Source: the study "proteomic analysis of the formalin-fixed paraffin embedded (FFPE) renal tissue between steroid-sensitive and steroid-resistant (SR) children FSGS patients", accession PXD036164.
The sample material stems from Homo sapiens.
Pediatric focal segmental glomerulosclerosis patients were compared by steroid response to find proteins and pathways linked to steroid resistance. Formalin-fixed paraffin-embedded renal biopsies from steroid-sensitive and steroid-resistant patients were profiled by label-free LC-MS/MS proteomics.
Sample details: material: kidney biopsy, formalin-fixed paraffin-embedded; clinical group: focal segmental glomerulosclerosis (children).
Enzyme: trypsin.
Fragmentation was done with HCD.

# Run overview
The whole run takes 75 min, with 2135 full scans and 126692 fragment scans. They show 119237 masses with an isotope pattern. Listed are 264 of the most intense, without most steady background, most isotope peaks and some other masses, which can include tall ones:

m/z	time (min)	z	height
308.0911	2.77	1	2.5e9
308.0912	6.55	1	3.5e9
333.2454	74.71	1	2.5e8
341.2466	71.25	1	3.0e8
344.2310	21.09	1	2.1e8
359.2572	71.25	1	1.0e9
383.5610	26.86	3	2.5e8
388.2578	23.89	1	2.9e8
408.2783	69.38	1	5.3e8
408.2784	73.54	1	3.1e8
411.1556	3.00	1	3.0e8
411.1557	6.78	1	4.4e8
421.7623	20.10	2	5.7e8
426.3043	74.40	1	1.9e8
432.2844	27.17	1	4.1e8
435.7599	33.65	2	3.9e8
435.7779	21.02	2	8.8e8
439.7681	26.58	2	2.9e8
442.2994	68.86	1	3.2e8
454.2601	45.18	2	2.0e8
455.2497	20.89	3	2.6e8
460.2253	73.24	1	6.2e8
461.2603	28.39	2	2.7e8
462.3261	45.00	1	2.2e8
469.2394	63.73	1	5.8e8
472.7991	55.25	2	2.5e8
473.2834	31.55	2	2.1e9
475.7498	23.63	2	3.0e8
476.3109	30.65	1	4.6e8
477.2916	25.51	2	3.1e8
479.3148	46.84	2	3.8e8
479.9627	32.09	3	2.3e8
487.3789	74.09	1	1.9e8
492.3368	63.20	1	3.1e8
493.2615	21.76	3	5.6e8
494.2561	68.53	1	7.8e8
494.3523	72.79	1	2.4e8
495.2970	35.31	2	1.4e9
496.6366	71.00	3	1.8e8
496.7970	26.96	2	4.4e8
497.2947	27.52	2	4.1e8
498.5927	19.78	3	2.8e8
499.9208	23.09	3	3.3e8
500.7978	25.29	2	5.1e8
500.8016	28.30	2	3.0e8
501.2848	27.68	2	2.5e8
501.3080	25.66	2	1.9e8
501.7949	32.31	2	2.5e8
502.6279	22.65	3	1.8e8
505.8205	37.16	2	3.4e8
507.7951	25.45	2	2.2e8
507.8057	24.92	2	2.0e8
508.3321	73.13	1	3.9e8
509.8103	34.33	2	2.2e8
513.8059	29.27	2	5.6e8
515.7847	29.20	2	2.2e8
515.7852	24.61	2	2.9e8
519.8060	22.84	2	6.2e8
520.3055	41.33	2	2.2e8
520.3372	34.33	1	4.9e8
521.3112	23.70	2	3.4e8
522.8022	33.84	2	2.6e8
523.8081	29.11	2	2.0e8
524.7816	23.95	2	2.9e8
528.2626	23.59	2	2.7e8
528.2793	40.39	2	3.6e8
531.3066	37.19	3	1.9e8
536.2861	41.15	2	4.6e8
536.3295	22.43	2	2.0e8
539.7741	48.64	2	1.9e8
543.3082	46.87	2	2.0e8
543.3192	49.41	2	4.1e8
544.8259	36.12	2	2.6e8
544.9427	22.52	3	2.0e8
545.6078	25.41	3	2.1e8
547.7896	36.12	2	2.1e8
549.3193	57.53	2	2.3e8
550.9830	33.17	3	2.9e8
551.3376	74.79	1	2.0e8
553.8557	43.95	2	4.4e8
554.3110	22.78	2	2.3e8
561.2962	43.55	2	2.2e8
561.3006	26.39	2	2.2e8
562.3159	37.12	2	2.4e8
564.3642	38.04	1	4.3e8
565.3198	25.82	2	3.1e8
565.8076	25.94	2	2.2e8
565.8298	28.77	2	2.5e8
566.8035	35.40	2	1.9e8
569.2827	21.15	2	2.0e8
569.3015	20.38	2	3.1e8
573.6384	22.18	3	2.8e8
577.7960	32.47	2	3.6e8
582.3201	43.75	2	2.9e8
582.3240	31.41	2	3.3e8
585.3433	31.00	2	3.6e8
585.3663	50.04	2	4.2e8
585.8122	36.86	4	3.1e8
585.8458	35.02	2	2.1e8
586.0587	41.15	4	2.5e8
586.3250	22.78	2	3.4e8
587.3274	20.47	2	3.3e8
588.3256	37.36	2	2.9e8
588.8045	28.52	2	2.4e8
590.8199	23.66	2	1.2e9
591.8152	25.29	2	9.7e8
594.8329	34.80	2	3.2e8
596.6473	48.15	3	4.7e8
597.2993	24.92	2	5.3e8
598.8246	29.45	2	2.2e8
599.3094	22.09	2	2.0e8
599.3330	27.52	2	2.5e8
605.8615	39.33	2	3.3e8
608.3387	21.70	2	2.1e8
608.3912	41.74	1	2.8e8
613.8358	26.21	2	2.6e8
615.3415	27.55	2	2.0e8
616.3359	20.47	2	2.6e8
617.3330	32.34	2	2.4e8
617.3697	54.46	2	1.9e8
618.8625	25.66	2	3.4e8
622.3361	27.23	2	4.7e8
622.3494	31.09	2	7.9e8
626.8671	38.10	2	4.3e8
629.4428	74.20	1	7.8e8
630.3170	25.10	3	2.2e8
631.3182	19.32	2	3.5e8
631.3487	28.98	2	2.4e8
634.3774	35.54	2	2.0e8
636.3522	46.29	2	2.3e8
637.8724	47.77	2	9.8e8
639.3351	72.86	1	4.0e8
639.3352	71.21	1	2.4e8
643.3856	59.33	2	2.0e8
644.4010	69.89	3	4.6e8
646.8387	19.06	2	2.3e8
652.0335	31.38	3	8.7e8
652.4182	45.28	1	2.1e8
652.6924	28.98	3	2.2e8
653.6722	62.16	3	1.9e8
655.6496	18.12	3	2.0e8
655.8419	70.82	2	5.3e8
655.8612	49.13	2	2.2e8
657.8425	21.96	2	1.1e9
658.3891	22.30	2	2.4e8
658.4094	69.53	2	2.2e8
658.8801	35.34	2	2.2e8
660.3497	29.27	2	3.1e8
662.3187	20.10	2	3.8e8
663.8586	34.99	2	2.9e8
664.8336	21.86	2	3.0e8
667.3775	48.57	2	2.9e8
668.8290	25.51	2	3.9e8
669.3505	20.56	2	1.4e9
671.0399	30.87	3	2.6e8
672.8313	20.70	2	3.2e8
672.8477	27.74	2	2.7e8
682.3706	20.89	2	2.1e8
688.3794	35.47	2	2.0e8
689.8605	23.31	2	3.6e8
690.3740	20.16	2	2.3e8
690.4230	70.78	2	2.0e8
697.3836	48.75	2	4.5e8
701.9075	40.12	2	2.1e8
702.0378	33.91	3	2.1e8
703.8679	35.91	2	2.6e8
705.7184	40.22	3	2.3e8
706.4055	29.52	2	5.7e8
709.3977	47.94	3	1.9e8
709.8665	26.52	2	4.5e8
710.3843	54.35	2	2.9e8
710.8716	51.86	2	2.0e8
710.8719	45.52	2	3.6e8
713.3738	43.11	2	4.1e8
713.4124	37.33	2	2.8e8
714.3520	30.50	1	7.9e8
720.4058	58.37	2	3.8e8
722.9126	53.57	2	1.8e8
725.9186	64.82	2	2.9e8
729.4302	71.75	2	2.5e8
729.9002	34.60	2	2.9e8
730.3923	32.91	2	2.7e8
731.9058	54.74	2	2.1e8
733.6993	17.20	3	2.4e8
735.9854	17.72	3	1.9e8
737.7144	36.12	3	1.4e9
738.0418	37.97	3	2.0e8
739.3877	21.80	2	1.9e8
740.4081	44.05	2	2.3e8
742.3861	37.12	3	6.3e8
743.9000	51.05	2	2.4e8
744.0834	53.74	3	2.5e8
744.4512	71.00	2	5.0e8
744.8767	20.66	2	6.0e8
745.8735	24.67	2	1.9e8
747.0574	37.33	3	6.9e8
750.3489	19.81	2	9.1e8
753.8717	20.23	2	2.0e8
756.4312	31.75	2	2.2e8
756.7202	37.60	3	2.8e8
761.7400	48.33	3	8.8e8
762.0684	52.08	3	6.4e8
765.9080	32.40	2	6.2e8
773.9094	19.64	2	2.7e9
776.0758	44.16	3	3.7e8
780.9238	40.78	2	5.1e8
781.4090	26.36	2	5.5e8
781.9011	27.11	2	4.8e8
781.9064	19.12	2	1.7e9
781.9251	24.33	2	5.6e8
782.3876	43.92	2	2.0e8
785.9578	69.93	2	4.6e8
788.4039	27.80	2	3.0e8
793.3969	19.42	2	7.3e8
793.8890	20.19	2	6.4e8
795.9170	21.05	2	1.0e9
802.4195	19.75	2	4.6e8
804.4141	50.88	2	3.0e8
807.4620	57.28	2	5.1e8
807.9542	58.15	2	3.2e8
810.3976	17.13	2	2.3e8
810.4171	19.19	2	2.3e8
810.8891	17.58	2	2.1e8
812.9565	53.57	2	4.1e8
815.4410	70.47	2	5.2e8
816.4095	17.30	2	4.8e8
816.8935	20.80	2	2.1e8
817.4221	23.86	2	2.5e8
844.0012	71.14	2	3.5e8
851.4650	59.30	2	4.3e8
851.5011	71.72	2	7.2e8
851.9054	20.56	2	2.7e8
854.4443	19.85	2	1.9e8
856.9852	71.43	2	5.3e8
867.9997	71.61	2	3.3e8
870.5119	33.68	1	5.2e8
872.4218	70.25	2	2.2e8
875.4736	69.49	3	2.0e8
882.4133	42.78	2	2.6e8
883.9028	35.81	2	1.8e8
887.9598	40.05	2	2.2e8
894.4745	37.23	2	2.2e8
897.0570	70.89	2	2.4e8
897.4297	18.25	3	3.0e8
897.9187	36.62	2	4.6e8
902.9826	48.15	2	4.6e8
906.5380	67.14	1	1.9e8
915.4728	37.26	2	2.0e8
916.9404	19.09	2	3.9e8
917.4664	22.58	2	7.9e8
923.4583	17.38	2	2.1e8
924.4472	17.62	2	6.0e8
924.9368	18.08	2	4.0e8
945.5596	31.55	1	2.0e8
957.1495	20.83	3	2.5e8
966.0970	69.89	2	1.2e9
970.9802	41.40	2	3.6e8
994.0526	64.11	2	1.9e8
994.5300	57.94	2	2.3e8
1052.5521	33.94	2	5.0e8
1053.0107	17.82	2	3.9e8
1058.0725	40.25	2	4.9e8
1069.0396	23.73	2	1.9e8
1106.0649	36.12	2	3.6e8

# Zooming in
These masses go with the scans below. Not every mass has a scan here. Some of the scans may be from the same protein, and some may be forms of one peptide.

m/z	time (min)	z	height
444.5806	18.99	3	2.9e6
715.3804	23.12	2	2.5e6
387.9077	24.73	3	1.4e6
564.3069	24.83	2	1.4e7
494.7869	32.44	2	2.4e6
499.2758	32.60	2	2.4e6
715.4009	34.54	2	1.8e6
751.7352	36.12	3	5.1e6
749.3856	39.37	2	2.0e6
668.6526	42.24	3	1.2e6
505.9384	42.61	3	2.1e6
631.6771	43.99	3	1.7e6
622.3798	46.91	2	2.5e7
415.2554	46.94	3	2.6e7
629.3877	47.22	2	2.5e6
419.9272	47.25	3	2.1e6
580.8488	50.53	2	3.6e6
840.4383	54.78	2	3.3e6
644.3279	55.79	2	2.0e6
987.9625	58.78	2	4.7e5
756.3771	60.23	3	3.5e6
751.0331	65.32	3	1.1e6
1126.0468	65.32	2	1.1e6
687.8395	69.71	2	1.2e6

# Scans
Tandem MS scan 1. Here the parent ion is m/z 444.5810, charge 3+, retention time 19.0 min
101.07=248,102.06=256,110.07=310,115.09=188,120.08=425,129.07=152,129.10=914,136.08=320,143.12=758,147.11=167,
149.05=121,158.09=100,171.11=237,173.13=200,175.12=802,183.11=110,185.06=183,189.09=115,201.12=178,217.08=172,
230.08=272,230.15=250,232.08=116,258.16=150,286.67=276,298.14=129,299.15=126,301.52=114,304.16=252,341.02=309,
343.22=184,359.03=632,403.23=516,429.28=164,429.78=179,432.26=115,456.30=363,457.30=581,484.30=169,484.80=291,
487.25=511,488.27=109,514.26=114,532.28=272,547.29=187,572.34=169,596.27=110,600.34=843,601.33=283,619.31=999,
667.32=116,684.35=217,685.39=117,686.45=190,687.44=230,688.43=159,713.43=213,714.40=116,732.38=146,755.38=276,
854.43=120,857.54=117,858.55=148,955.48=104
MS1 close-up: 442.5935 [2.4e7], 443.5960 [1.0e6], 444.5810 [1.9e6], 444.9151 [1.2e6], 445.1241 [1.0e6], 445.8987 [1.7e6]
Interpretation: [Carbamidomethyl]-IGASTLLSDIER (confidence 0.70)
Protein: Deoxyribose-phosphate aldolase (DERA, Q9Y315), if the peptide is right
Annotation: 102.06 [imm(E)] | 143.12 [a1] | 158.09 [y1-17] | 171.11 [b1] | 175.12 [y1] | 304.16 [y2] | 487.25 [b5] | 514.26 [y4-18] | 532.28 [y4] | 600.34 [b6] | 619.31 [y5] | 713.43 [b7] | 732.38 [y6]

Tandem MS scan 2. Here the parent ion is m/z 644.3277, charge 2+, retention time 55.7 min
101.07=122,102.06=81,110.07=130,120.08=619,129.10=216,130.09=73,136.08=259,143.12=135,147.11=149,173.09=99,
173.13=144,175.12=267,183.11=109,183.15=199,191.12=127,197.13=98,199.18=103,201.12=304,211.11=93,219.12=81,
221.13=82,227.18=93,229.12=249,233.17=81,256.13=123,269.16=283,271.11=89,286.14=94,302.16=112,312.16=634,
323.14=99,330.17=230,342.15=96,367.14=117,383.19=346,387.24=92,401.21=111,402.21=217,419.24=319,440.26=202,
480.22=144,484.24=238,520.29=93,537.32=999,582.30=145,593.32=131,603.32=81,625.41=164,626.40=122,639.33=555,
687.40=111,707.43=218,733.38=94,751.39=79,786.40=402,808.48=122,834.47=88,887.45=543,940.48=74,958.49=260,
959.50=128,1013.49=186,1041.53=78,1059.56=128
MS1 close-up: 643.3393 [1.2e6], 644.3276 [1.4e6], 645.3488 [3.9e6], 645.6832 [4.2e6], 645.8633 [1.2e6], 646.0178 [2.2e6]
Interpretation: [Formyl]-TVTATFGYPFR (confidence 0.90)
Protein: Synaptophysin-like protein 1 (SYPL1, Q16563)
Annotation: 102.06 [a1] | 120.08 [imm(F)] | 136.08 [imm(Y)] | 173.09 [internal-TA] | 175.12 [y1] | 201.12 [a2] | 211.11 [b2-18] | 229.12 [b2] | 312.16 [b3-18] | 330.17 [b3] | 383.19 [b4-18] | 401.21 [b4] | 402.21 [y3-17] | 419.24 [y3] | 484.24 [b5-18] | 582.30 [y4] | 639.33 [y5] | 786.40 [y6] | 887.45 [y7] | 940.48 [y8-18] | 958.49 [y8] | 1041.53 [y9-18]

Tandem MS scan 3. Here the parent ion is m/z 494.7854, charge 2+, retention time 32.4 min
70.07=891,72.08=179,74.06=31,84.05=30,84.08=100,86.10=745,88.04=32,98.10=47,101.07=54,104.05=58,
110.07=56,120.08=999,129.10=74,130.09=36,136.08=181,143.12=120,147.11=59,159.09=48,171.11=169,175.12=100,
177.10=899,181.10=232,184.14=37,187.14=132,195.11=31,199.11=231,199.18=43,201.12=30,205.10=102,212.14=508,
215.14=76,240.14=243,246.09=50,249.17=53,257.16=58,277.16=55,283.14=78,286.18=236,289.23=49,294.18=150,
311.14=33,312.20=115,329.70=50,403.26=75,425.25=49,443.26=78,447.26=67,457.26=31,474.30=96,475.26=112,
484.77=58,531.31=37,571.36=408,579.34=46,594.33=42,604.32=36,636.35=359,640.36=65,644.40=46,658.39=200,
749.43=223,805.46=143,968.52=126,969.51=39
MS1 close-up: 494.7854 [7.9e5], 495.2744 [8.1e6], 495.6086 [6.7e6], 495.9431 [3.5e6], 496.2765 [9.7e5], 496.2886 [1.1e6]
Interpretation: no reliable match

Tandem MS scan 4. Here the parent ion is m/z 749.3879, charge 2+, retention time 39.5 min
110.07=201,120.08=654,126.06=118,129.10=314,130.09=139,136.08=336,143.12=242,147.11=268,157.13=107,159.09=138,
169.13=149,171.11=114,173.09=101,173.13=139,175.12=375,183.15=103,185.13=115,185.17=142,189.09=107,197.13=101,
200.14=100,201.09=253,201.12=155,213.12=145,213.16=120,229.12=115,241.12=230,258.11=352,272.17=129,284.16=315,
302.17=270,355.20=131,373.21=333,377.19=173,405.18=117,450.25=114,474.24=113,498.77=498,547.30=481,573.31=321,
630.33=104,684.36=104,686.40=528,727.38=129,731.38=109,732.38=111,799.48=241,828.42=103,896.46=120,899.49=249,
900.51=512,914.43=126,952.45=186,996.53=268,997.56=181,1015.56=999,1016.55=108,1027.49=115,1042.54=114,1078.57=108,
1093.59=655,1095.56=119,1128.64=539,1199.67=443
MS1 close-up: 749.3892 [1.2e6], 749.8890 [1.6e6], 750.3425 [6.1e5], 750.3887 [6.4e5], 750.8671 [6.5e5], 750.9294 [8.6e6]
Interpretation: AEGFPPPAIEWQR (confidence 0.99)
Protein: Papilin (PAPLN, O95428)
Annotation: 120.08 [imm(F)] | 159.09 [imm(W)] | 173.09 [a2] | 175.12 [y1] | 201.09 [b2] | 258.11 [b3] | 377.19 [a4] | 405.18 [b4] | 498.77 [y8(2+)] | 547.30 [y9(2+)] | 731.38 [y5] | 899.49 [y7] | 996.53 [y8] | 1093.59 [y9]

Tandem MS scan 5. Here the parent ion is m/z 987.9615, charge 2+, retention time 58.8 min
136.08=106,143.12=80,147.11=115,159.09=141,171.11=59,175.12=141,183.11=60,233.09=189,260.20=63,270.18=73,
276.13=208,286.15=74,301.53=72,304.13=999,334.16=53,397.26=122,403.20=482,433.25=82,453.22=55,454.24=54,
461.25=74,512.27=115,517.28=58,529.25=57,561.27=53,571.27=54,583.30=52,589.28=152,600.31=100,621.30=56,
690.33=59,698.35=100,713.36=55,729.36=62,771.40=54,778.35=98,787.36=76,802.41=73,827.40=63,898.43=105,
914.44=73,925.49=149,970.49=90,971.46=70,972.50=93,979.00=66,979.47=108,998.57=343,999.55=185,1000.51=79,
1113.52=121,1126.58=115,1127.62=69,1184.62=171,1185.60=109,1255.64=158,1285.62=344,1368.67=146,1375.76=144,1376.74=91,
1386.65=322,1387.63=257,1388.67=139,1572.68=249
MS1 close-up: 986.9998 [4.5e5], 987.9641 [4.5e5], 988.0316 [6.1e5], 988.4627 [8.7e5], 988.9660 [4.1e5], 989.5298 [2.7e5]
Interpretation: [Formyl]-FGAVWTGDNTAEWDHLK (confidence 0.90)
Protein: Neutral alpha-glucosidase AB (GANAB, Q14697)
Annotation: 143.12 [internal-AV-28] | 147.11 [y1] | 159.09 [imm(W)] | 171.11 [internal-AV] | 233.09 [b2] | 260.20 [y2] | 276.13 [a3] | 304.13 [b3] | 397.26 [y3] | 403.20 [b4] | 512.27 [y4] | 571.27 [b5-18] | 589.28 [b5] | 690.33 [b6] | 698.35 [y5] | 778.35 [y13-17(2+)] | 827.40 [y6] | 898.43 [y7] | 1113.52 [y9] | 1386.65 [y12] | 1572.68 [y13]

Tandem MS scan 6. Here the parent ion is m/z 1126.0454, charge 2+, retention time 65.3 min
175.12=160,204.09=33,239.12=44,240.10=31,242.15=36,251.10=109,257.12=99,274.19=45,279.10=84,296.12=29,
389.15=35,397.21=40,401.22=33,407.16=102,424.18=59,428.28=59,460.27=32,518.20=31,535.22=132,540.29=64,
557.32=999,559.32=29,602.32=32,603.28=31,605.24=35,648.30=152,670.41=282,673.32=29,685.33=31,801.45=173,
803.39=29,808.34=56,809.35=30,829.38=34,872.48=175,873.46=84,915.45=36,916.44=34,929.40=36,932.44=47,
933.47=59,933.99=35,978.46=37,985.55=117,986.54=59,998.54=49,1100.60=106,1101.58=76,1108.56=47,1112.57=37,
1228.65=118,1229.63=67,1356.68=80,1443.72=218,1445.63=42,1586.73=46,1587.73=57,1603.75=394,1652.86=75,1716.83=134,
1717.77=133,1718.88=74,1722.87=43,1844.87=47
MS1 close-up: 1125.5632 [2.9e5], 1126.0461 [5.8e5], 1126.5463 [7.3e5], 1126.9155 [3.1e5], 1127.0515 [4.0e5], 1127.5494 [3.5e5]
Interpretation: DYQQLC[Carbamidomethyl]SQQDLAMLPWVR (confidence 0.99)
Protein: Inositol oxygenase (MIOX, Q9UGB7)
Annotation: 175.12 [y1] | 242.15 [internal-QL] | 251.10 [a2] | 257.12 [internal-QQ] | 274.19 [y2] | 279.10 [b2] | 407.16 [b3] | 460.27 [y3] | 535.22 [b4] | 540.29 [y4-17] | 557.32 [y4] | 648.30 [b5] | 670.41 [y5] | 801.45 [y6] | 808.34 [b6] | 872.48 [y7] | 978.46 [y16-17(2+)] | 985.55 [y8] | 1100.60 [y9] | 1228.65 [y10] | 1356.68 [y11] | 1443.72 [y12] | 1586.73 [y13-17] | 1587.73 [y13-17 M+1] | 1603.75 [y13] | 1716.83 [y14]

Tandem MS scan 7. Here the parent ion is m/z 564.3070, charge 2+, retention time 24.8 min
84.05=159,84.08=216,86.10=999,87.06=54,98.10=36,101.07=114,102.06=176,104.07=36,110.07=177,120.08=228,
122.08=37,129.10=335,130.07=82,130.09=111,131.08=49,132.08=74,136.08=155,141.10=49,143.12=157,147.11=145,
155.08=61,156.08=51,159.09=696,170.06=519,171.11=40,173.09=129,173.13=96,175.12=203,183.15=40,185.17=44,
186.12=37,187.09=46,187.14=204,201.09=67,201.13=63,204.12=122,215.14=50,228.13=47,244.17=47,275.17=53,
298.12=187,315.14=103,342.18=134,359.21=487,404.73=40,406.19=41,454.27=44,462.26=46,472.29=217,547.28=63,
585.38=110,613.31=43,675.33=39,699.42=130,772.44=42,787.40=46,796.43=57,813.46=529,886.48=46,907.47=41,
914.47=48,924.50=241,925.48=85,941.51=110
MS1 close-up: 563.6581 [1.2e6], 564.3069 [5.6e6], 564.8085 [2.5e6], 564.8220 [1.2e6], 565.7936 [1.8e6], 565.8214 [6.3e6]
Interpretation: WQNNLLPSR (confidence 0.99)
Protein: Small ribosomal subunit protein uS8 (RPS15A, P62244)
Annotation: 84.05 [imm(Q-17)] | 86.10 [imm(L/I)] | 87.06 [imm(N)] | 101.07 [imm(Q)] | 159.09 [imm(W)] | 175.12 [y1] | 228.13 [y4-17(2+)] | 298.12 [b2-17] | 315.14 [b2] | 342.18 [y3-17] | 359.21 [y3] | 454.27 [y4-18] | 462.26 [y8-18(2+)] | 472.29 [y4] | 585.38 [y5] | 699.42 [y6] | 796.43 [y7-17] | 813.46 [y7] | 924.50 [y8-17] | 941.51 [y8]

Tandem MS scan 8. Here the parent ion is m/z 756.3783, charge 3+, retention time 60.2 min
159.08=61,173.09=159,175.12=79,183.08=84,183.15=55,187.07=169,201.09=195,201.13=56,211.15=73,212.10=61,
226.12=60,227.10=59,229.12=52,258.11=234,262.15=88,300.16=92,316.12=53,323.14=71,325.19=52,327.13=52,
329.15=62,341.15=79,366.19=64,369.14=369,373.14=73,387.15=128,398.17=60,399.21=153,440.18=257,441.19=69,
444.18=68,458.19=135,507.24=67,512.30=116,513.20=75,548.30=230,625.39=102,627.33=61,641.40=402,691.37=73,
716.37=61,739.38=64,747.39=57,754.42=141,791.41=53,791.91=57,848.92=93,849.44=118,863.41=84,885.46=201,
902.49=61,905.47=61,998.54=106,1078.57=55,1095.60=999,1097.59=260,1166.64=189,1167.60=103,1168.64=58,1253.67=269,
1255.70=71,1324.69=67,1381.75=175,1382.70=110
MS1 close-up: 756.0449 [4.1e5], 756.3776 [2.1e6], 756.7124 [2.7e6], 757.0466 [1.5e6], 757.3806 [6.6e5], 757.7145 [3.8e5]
Interpretation: EAADAIDAEGASAPLMELLHSR (confidence 0.99)
Protein: Junction plakoglobin (JUP, P14923)
Annotation: 159.08 [internal-AS] | 173.09 [a2] | 175.12 [y1] | 183.08 [b2-18] | 183.15 [internal-PL-28] | 187.07 [internal-AD] | 201.09 [b2] | 201.13 [internal-ID-28] | 211.15 [internal-PL] | 229.12 [internal-ID] | 258.11 [internal-AAD] | 262.15 [y2] | 300.16 [internal-DAI] | 316.12 [internal-DAE] | 329.15 [internal-AADA] | 369.14 [b4-18] | 387.15 [b4] | 399.21 [y3] | 440.18 [b5-18] | 458.19 [b5] | 512.30 [y4] | 548.30 [y9(2+)] | 625.39 [y5] | 627.33 [y11(2+)] | 691.37 [y13(2+)] | 754.42 [y6] | 791.41 [y15(2+)] | 791.91 [y15(2+) M+1] | 848.92 [y16(2+)] | 885.46 [y7] | 905.47 [y17(2+)] | 998.54 [y8] | 1078.57 [y9-17] | 1095.60 [y9] | 1166.64 [y10] | 1253.67 [y11] | 1324.69 [y12] | 1381.75 [y13]

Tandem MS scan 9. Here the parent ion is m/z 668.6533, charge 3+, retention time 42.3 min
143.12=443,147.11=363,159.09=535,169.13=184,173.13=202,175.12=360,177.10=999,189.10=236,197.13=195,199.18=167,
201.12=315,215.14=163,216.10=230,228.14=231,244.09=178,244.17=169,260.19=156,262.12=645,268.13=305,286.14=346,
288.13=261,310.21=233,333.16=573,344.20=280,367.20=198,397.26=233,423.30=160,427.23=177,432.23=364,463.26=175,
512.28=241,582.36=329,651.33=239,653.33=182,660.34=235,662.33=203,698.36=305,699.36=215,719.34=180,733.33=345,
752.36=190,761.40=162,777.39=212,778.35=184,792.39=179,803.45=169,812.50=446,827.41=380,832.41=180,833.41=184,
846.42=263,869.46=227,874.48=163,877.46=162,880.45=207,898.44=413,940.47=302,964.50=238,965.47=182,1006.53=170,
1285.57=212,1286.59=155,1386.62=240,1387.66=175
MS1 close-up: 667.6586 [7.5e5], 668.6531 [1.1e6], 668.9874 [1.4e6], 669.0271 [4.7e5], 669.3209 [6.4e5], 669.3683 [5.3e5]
Relative to scan 5, the neutral mass is about 29.03 Da heavier. Recurring here: scan 5's y1, y2, y3, y4, y5, y6 and y7. Moved by the same mass: scan 5's b2 to 262.12, b3 to 333.16, b4 to 432.23.
Interpretation: [Carbamidomethyl]-FGAVWTGDNTAEWDHLK (confidence 0.75)
Protein: Neutral alpha-glucosidase AB (GANAB, Q14697), if the peptide is right
Annotation: 147.11 [y1] | 159.09 [imm(W)] | 177.10 [a1] | 228.14 [internal-GAV] | 260.19 [y2] | 262.12 [b2] | 333.16 [b3] | 397.26 [y3] | 432.23 [b4] | 512.28 [y4] | 698.36 [y5] | 719.34 [b6] | 778.35 [y13-17(2+)] | 827.41 [y6] | 880.45 [y7-18] | 898.44 [y7] | 1285.57 [y11] | 1386.62 [y12]

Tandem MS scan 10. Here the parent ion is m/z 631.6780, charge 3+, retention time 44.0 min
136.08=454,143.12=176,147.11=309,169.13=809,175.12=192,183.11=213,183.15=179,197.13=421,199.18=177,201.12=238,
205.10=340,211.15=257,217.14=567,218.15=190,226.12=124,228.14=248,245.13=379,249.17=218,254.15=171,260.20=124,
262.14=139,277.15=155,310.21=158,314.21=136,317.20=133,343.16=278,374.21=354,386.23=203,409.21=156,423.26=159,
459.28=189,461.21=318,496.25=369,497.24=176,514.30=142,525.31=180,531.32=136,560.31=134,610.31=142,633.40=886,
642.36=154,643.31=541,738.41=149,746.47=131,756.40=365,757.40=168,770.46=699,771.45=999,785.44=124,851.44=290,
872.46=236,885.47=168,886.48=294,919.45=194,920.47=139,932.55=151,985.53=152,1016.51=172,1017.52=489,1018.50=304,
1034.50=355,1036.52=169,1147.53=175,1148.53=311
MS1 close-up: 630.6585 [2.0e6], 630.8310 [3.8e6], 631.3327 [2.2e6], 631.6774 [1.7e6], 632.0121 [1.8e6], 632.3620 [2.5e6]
Interpretation: QK[Methyl]LFQEDDEIPLYLK (confidence 0.85)
Protein: Cytochrome c oxidase subunit 7A2, mitochondrial (COX7A2, P14406)
Annotation: 136.08 [imm(Y)] | 147.11 [y1] | 254.15 [b2-17] | 260.20 [y2] | 317.20 [y5(2+)] | 423.26 [y3] | 514.30 [b4-17] | 531.32 [b4] | 633.40 [y5] | 642.36 [b5-17] | 1018.50 [b8] | 1147.53 [b9]

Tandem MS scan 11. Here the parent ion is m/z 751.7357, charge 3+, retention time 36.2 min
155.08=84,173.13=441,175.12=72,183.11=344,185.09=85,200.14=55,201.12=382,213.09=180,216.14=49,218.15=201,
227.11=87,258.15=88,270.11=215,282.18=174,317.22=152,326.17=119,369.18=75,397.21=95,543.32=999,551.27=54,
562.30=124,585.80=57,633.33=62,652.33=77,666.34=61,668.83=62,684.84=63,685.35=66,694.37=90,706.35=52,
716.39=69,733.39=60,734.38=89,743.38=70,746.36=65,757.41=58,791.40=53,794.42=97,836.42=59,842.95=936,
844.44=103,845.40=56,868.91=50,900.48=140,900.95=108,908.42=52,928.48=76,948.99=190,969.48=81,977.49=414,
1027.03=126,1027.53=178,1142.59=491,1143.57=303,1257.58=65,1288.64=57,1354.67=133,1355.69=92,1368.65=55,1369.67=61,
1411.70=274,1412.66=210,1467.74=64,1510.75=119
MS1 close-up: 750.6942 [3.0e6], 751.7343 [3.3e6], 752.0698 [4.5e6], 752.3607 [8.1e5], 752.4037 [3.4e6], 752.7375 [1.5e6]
Interpretation: VTVGPDPSLVYRPDVDPEVAK (confidence 0.99)
Protein: Inositol oxygenase (MIOX, Q9UGB7)
Annotation: 155.08 [internal-GP] | 173.13 [a2] | 183.11 [b2-18] | 185.09 [internal-PS] | 200.14 [y2-18] | 201.12 [b2] | 213.09 [internal-PD] | 218.15 [y2] | 270.11 [internal-GPD] | 282.18 [b3-18] | 317.22 [y3] | 543.32 [y5] | 666.34 [b7] | 685.35 [y12-18(2+)] | 694.37 [y12(2+)] | 757.41 [y7] | 794.42 [y14(2+)] | 842.95 [y15(2+)] | 948.99 [y17(2+)] | 969.48 [y9] | 977.49 [y18(2+)] | 1027.03 [y19(2+)] | 1027.53 [y19(2+) M+1] | 1288.64 [y11]

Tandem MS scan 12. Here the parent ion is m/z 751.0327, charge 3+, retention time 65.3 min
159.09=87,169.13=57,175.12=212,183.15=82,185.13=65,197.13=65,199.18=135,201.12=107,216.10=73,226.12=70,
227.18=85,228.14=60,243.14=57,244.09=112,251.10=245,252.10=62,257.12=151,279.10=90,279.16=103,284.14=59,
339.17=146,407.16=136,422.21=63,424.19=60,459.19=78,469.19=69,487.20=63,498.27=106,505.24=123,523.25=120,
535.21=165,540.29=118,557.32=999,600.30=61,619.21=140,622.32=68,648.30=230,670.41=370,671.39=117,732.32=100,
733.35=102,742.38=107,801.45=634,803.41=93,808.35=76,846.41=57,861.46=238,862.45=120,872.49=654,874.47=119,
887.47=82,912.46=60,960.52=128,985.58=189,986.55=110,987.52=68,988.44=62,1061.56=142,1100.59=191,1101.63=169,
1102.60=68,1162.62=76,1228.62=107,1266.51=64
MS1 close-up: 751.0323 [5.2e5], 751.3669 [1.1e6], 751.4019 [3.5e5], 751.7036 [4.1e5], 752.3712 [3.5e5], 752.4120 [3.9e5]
Same neutral mass as scan 6, in a different charge state and at about the same time. The peaks in common include scan 6's b4, b5, y1, y4, y5, y6, y7 and y9.
Interpretation: DYQQLC[Carbamidomethyl]SQQDLAMLPWVR (confidence 0.99)
Protein: Inositol oxygenase (MIOX, Q9UGB7)
Annotation: 159.09 [imm(W)] | 175.12 [y1] | 185.13 [internal-LA] | 216.10 [internal-SQ] | 244.09 [internal-QD] | 251.10 [a2] | 279.10 [b2] | 279.16 [y4(2+)] | 284.14 [internal-PW] | 407.16 [b3] | 535.21 [b4] | 540.29 [y4-17] | 557.32 [y4] | 648.30 [b5] | 670.41 [y5] | 801.45 [y6] | 872.49 [y7] | 985.58 [y8] | 1100.59 [y9] | 1266.51 [b10]

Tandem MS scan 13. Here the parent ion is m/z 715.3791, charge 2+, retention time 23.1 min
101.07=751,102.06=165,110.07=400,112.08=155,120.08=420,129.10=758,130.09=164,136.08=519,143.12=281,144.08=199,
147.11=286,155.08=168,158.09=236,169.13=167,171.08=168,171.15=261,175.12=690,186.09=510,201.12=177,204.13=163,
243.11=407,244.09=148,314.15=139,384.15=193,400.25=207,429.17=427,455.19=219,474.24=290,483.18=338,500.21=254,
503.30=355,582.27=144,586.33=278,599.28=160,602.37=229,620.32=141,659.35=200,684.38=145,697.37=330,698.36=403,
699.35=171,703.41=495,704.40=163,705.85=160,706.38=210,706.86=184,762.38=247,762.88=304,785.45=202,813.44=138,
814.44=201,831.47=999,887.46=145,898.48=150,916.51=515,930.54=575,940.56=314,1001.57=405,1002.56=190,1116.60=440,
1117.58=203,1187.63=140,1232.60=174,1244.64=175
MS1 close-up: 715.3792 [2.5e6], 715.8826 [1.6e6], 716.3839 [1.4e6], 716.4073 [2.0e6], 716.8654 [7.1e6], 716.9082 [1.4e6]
Interpretation: [Carbamidomethyl]-AGGADAVQTVTGGLR (confidence 0.75)
Protein: EH domain-containing protein 4 (EHD4, Q9H223), if the peptide is right
Annotation: 101.07 [a1] | 158.09 [a2] | 175.12 [y1] | 186.09 [b2] | 201.12 [internal-TV] | 243.11 [b3] | 244.09 [internal-GAD] | 429.17 [b5] | 500.21 [b6] | 503.30 [y5] | 599.28 [b7] | 602.37 [y6] | 703.41 [y7] | 706.38 [precursor-18(2+)] | 706.86 [precursor-17(2+)] | 813.44 [y8-18] | 814.44 [y8-17] | 831.47 [y8] | 930.54 [y9] | 1001.57 [y10] | 1116.60 [y11] | 1187.63 [y12] | 1244.64 [y13]

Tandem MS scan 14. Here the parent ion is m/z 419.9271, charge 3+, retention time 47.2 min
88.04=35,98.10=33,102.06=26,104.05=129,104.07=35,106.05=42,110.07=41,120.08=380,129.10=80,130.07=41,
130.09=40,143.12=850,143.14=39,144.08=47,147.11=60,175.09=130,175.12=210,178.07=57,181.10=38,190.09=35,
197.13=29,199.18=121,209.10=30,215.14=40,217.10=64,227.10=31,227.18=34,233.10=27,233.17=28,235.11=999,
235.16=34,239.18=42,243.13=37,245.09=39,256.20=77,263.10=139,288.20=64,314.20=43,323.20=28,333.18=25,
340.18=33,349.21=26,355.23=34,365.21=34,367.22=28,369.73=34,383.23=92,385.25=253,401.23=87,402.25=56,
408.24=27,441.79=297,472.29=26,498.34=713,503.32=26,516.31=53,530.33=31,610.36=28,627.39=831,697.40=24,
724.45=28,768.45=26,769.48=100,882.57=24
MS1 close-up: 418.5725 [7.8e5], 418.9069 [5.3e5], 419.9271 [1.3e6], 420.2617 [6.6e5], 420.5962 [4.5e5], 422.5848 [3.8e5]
Interpretation: DFLLK[Methyl]PELLR (confidence 0.90)
Protein: Spliceosome RNA helicase DDX39B (DDX39B, Q13838) (or a close relative)
Annotation: 88.04 [a1] | 102.06 [imm(E)] | 120.08 [imm(F)] | 175.12 [y1] | 199.18 [internal-LL-28] | 215.14 [internal-EL-28] | 227.10 [internal-PE] | 227.18 [internal-LL] | 235.11 [a2] | 243.13 [internal-EL] | 245.09 [b2-18] | 256.20 [internal-LK[Methyl]] | 263.10 [b2] | 288.20 [y2] | 314.20 [y5(2+)] | 385.25 [y6(2+)] | 441.79 [y7(2+)] | 498.34 [y8(2+)] | 530.33 [y4] | 610.36 [y5-17] | 627.39 [y5] | 882.57 [y7]

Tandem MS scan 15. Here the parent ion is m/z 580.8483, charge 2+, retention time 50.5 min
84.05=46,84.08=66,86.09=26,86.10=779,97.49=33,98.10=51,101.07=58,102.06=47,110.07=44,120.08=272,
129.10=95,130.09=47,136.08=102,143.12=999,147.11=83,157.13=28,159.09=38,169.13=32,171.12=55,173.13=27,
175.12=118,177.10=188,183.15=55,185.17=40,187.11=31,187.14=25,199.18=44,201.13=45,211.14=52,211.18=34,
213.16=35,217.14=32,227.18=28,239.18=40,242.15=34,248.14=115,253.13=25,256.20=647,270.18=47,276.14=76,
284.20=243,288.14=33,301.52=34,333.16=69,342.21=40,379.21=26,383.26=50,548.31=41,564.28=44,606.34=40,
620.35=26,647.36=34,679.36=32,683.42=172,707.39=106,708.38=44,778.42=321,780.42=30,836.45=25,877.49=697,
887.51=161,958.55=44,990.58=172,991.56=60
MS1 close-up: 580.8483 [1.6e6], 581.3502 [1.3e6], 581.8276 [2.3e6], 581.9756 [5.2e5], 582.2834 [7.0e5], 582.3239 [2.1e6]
Interpretation: [Carbamidomethyl]-ILVATNLFGR (confidence 0.85)
Protein: Spliceosome RNA helicase DDX39B (DDX39B, Q13838) (or a close relative)
Annotation: 86.10 [imm(L/I)] | 120.08 [imm(F)] | 143.12 [a1] | 171.12 [b1] | 175.12 [y1] | 185.17 [internal-LV-28] | 213.16 [internal-LV] | 256.20 [a2] | 284.20 [b2] | 379.21 [y3] | 383.26 [b3] | 606.34 [y5] | 707.39 [y6] | 778.42 [y7] | 877.49 [y8] | 990.58 [y9]

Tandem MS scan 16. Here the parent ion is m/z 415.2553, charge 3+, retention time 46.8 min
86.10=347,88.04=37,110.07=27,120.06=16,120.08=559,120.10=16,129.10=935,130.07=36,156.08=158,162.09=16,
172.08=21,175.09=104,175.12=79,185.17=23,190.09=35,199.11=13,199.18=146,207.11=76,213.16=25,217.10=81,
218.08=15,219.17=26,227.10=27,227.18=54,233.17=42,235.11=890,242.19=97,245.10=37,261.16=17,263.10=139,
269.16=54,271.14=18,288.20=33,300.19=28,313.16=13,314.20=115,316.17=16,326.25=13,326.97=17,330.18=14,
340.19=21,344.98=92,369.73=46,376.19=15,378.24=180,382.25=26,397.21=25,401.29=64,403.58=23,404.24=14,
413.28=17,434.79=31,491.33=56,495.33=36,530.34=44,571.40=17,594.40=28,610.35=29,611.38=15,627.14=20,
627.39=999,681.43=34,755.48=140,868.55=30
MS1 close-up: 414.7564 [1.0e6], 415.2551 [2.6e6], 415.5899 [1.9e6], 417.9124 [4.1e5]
Compared with scan 14, the neutral mass is about 14.02 Da lighter. The peaks in common include scan 14's b2, y1, y2, y4, y5 and y5(2+). Moved by the same mass, divided by the ion's charge: that scan's y6(2+) to 378.24, y7 to 868.55, y7(2+) to 434.79, y8(2+) to 491.33.
Interpretation: DFLLKPELLR (confidence 0.99)
Protein: Spliceosome RNA helicase DDX39B (DDX39B, Q13838) (or a close relative)
Annotation: 86.10 [imm(L/I)] | 88.04 [a1] | 120.08 [imm(F)] | 175.12 [y1] | 199.18 [internal-LL-28] | 227.10 [internal-PE] | 227.18 [internal-LL] | 233.17 [internal-FL-28] | 235.11 [a2] | 242.19 [internal-LK] | 245.10 [b2-18] | 261.16 [internal-FL] | 263.10 [b2] | 288.20 [y2] | 314.20 [y5(2+)] | 340.19 [internal-PEL] | 369.73 [y6-17(2+)] | 376.19 [b3] | 378.24 [y6(2+)] | 401.29 [y3] | 434.79 [y7(2+)] | 491.33 [y8(2+)] | 530.34 [y4] | 610.35 [y5-17] | 627.39 [y5] | 755.48 [y6] | 868.55 [y7]

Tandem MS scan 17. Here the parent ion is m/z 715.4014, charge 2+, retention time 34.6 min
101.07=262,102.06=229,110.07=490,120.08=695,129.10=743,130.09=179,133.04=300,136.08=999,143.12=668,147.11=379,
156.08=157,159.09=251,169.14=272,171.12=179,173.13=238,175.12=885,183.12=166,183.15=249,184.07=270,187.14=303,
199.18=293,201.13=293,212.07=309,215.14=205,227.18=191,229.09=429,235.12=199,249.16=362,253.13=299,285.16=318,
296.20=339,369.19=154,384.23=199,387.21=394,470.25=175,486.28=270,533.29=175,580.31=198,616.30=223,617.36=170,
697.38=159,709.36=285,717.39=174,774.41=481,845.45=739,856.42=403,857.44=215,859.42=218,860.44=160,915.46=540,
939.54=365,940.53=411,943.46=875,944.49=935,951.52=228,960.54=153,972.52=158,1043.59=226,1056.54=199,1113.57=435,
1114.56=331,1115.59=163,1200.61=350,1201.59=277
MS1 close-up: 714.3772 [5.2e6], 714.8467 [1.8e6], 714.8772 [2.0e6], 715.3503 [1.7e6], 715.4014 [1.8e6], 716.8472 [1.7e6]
Interpretation: LLC[Carbamidomethyl]VVAGESVNIR (confidence 0.99)
Protein: Papilin (PAPLN, O95428)
Annotation: 102.06 [imm(E)] | 133.04 [imm(C(cam))] | 175.12 [y1] | 199.18 [a2] | 227.18 [b2] | 387.21 [b3] | 486.28 [b4] | 717.39 [y6] | 774.41 [y7] | 845.45 [y8] | 1043.59 [y10]

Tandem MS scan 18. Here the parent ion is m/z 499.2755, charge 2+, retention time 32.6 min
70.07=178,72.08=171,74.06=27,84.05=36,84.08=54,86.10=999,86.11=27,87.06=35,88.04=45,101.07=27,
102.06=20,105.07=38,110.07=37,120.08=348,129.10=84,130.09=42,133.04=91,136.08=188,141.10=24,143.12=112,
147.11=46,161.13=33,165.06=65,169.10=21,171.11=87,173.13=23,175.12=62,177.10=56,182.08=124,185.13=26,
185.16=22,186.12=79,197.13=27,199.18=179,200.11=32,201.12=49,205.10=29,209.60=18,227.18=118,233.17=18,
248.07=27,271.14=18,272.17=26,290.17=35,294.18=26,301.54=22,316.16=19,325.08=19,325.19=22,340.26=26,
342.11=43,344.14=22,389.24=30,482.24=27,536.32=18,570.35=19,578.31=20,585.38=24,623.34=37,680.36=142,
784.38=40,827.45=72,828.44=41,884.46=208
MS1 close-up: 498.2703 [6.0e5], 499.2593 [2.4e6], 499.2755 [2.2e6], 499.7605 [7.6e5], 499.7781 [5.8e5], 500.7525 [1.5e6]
Interpretation: IGFGSFVE[Methyl]K (confidence 0.85)
Protein: Integrin beta-1 (ITGB1, P05556) (or a close relative)
Annotation: 72.08 [imm(V)] | 84.08 [imm(K-17)] | 86.10 [imm(L/I)] | 120.08 [imm(F)] | 129.10 [y1-18] | 130.09 [y1-17] | 143.12 [a2] | 147.11 [y1] | 171.11 [b2] | 177.10 [internal-GF-28] | 205.10 [internal-GF] | 290.17 [y2] | 389.24 [y3] | 536.32 [y4] | 623.34 [y5] | 680.36 [y6] | 884.46 [y8]

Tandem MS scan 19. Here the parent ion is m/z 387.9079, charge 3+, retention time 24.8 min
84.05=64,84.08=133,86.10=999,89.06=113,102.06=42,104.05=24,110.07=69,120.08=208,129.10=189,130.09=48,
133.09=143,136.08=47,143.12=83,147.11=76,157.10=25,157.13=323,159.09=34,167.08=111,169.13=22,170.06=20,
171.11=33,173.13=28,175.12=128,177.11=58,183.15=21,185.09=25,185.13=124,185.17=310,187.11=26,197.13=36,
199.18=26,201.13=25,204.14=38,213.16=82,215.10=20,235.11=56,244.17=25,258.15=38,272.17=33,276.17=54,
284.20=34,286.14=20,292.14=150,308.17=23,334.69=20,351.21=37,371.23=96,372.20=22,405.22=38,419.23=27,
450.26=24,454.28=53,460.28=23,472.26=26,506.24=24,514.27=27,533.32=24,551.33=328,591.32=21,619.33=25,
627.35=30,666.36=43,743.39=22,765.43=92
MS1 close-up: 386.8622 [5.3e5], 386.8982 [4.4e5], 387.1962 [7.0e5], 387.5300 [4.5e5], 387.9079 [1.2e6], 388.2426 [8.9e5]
Interpretation: LVAIVDPH[Carbamidomethyl]IK (confidence 0.75)
Protein: Neutral alpha-glucosidase AB (GANAB, Q14697), if the peptide is right
Annotation: 84.08 [imm(K-17)] | 86.10 [imm(L/I)] | 110.07 [imm(H)] | 129.10 [y1-18] | 130.09 [y1-17] | 143.12 [internal-VA-28] | 147.11 [y1] | 157.13 [internal-AI-28] | 171.11 [internal-VA] | 185.13 [internal-AI] | 185.17 [a2] | 213.16 [b2] | 276.17 [y4(2+)] | 284.20 [b3] | 292.14 [internal-PH[Carbamidomethyl]] | 308.17 [internal-H[Carbamidomethyl]I] | 454.28 [y3] | 506.24 [internal-VDPH[Carbamidomethyl]] | 551.33 [y4] | 666.36 [y5] | 765.43 [y6]

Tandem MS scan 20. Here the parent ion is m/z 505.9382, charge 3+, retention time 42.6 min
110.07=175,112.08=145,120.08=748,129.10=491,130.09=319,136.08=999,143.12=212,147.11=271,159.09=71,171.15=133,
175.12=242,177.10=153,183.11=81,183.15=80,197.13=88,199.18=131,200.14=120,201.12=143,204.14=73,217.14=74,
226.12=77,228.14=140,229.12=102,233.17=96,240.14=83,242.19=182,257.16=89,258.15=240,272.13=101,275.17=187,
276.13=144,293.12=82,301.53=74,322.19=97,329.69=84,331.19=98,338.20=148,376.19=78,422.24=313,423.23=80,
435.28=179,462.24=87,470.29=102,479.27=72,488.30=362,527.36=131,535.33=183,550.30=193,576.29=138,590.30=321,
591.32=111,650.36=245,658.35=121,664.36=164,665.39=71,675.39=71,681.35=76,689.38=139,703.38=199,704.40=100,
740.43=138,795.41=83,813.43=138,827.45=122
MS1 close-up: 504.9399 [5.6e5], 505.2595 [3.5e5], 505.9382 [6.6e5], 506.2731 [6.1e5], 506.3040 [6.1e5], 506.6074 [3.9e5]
Interpretation: GFK[Methyl]DQIYDIFQK (confidence 0.65) or GFKD[Methyl]QIYDIFQK (confidence 0.20)
Localization is not certain.
Protein: Eukaryotic initiation factor 4A-I (EIF4A1, P60842)
Annotation (top candidate): 120.08 [imm(F)] | 129.10 [y1-18] | 130.09 [y1-17] | 136.08 [imm(Y)] | 147.11 [y1] | 177.10 [a2] | 201.12 [internal-DI-28] | 229.12 [internal-DI] | 257.16 [y2-18] | 258.15 [y2-17] | 275.17 [y2] | 376.19 [internal-DIF] | 422.24 [y3] | 462.24 [b4] | 535.33 [y4] | 576.29 [y9-18(2+)] | 590.30 [b5] | 650.36 [y5] | 675.39 [a6] | 703.38 [b6] | 795.41 [y6-18] | 813.43 [y6]

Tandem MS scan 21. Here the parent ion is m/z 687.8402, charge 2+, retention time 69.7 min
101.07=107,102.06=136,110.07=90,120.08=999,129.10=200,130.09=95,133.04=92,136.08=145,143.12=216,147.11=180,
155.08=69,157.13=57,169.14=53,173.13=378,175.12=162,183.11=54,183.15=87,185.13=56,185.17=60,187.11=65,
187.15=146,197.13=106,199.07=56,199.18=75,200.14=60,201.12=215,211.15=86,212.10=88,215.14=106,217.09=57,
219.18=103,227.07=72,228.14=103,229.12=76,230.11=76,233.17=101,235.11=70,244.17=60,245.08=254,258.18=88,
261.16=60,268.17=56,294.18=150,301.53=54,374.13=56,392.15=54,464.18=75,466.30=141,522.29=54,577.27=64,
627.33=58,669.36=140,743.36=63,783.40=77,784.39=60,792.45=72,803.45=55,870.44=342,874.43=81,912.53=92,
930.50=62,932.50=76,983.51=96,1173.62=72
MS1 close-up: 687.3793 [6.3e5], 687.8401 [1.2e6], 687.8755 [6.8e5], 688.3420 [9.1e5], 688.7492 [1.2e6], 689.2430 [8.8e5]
Interpretation: EDFLSNFDIFK (confidence 0.99)
Protein: Sodium-coupled monocarboxylate transporter 1 (SLC5A8, Q8N695)
Annotation: 102.06 [a1] | 120.08 [imm(F)] | 129.10 [y1-18] | 130.09 [y1-17] | 147.11 [y1] | 227.07 [b2-18] | 245.08 [b2] | 294.18 [y2] | 374.13 [b3-18] | 392.15 [b3] | 464.18 [internal-SNFD] | 522.29 [y4] | 669.36 [y5] | 783.40 [y6] | 870.44 [y7] | 983.51 [y8]

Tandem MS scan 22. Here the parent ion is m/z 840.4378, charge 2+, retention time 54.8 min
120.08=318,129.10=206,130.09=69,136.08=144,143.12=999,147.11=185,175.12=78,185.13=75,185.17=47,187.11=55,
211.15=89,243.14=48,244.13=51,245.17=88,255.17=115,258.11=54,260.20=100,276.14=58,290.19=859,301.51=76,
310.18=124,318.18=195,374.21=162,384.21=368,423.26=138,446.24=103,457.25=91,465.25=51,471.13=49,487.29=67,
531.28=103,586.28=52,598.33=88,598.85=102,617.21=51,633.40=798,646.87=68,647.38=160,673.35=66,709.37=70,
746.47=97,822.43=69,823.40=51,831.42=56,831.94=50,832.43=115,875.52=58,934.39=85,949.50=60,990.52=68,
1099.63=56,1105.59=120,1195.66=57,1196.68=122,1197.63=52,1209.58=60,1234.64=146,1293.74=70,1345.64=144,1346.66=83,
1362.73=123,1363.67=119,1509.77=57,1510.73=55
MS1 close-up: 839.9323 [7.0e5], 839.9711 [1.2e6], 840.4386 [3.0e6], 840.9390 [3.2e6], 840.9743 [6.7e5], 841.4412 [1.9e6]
Relative to scan 10, the neutral mass is about 213.15 Da lighter. The peaks in common include that scan's y1, y2, y3 and y5. Shifted by that mass: that scan's b9 to 934.39 (b7 here).
Interpretation: [Carbamidomethyl]-LFQEDDEIPLYLK (confidence 0.85)
Protein: Cytochrome c oxidase subunit 7A2, mitochondrial (COX7A2, P14406)
Annotation: 120.08 [imm(F)] | 129.10 [y1-18] | 130.09 [y1-17] | 136.08 [imm(Y)] | 143.12 [a1] | 147.11 [y1] | 211.15 [internal-IP] | 260.20 [y2] | 276.14 [internal-FQ] | 290.19 [a2] | 318.18 [b2] | 374.21 [internal-PLY] | 423.26 [y3] | 446.24 [b3] | 487.29 [internal-IPLY] | 633.40 [y5] | 746.47 [y6] | 831.42 [precursor-18(2+)] | 831.94 [precursor-17(2+)] | 875.52 [y7] | 934.39 [b7] | 1105.59 [y9] | 1234.64 [y10] | 1345.64 [y11-17] | 1509.77 [y12]

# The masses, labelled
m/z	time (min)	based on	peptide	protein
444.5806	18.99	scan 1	[Carbamidomethyl]-IGASTLLSDIER (uncertain)	DERA, if the peptide is right
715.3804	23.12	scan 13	[Carbamidomethyl]-AGGADAVQTVTGGLR (uncertain)	EHD4, if the peptide is right
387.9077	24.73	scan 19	LVAIVDPH[Carbamidomethyl]IK (uncertain)	GANAB, if the peptide is right
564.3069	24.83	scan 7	WQNNLLPSR	RPS15A
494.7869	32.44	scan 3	not assigned	-
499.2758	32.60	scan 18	IGFGSFVE[Methyl]K	ITGB1 (or a close relative)
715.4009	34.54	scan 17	LLC[Carbamidomethyl]VVAGESVNIR	PAPLN
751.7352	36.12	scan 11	VTVGPDPSLVYRPDVDPEVAK	MIOX
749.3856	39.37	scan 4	AEGFPPPAIEWQR	PAPLN
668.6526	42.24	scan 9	[Carbamidomethyl]-FGAVWTGDNTAEWDHLK (uncertain)	GANAB, if the peptide is right
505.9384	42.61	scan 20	GFK[Methyl]DQIYDIFQK (site uncertain)	EIF4A1
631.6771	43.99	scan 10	QK[Methyl]LFQEDDEIPLYLK	COX7A2
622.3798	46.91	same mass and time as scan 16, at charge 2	DFLLKPELLR	DDX39B (or a close relative)
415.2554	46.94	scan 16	DFLLKPELLR	DDX39B (or a close relative)
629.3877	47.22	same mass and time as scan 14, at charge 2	DFLLK[Methyl]PELLR	DDX39B (or a close relative)
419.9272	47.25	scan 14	DFLLK[Methyl]PELLR	DDX39B (or a close relative)
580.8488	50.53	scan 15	[Carbamidomethyl]-ILVATNLFGR	DDX39B (or a close relative)
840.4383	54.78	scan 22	[Carbamidomethyl]-LFQEDDEIPLYLK	COX7A2
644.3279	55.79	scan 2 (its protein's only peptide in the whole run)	[Formyl]-TVTATFGYPFR	SYPL1 (rests on one peptide)
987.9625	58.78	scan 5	[Formyl]-FGAVWTGDNTAEWDHLK	GANAB
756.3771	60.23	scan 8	EAADAIDAEGASAPLMELLHSR	JUP
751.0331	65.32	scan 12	DYQQLC[Carbamidomethyl]SQQDLAMLPWVR	MIOX
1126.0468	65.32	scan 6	DYQQLC[Carbamidomethyl]SQQDLAMLPWVR	MIOX
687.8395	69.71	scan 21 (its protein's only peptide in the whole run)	EDFLSNFDIFK	SLC5A8 (rests on one peptide)

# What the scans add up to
- Scans 4 and 17: 2 peptides of Papilin (PAPLN, O95428). These scans cover residues 1067-1079 and 1152-1164 of its 1278 residues.
- Scans 6, 11 and 12: 2 peptides of Inositol oxygenase (MIOX, Q9UGB7). These scans cover residues 3-23 and 230-247 of its 285 residues.
- Scans 10 and 22: 2 peptides of Cytochrome c oxidase subunit 7A2, mitochondrial (COX7A2, P14406). These scans cover residues 32-46 of its 83 residues.
- Scans 14, 15 and 16: 2 peptides of Spliceosome RNA helicase DDX39B (DDX39B, Q13838). These scans cover residues 49-58 and 340-349 of its 428 residues. Each could also come from a close relative.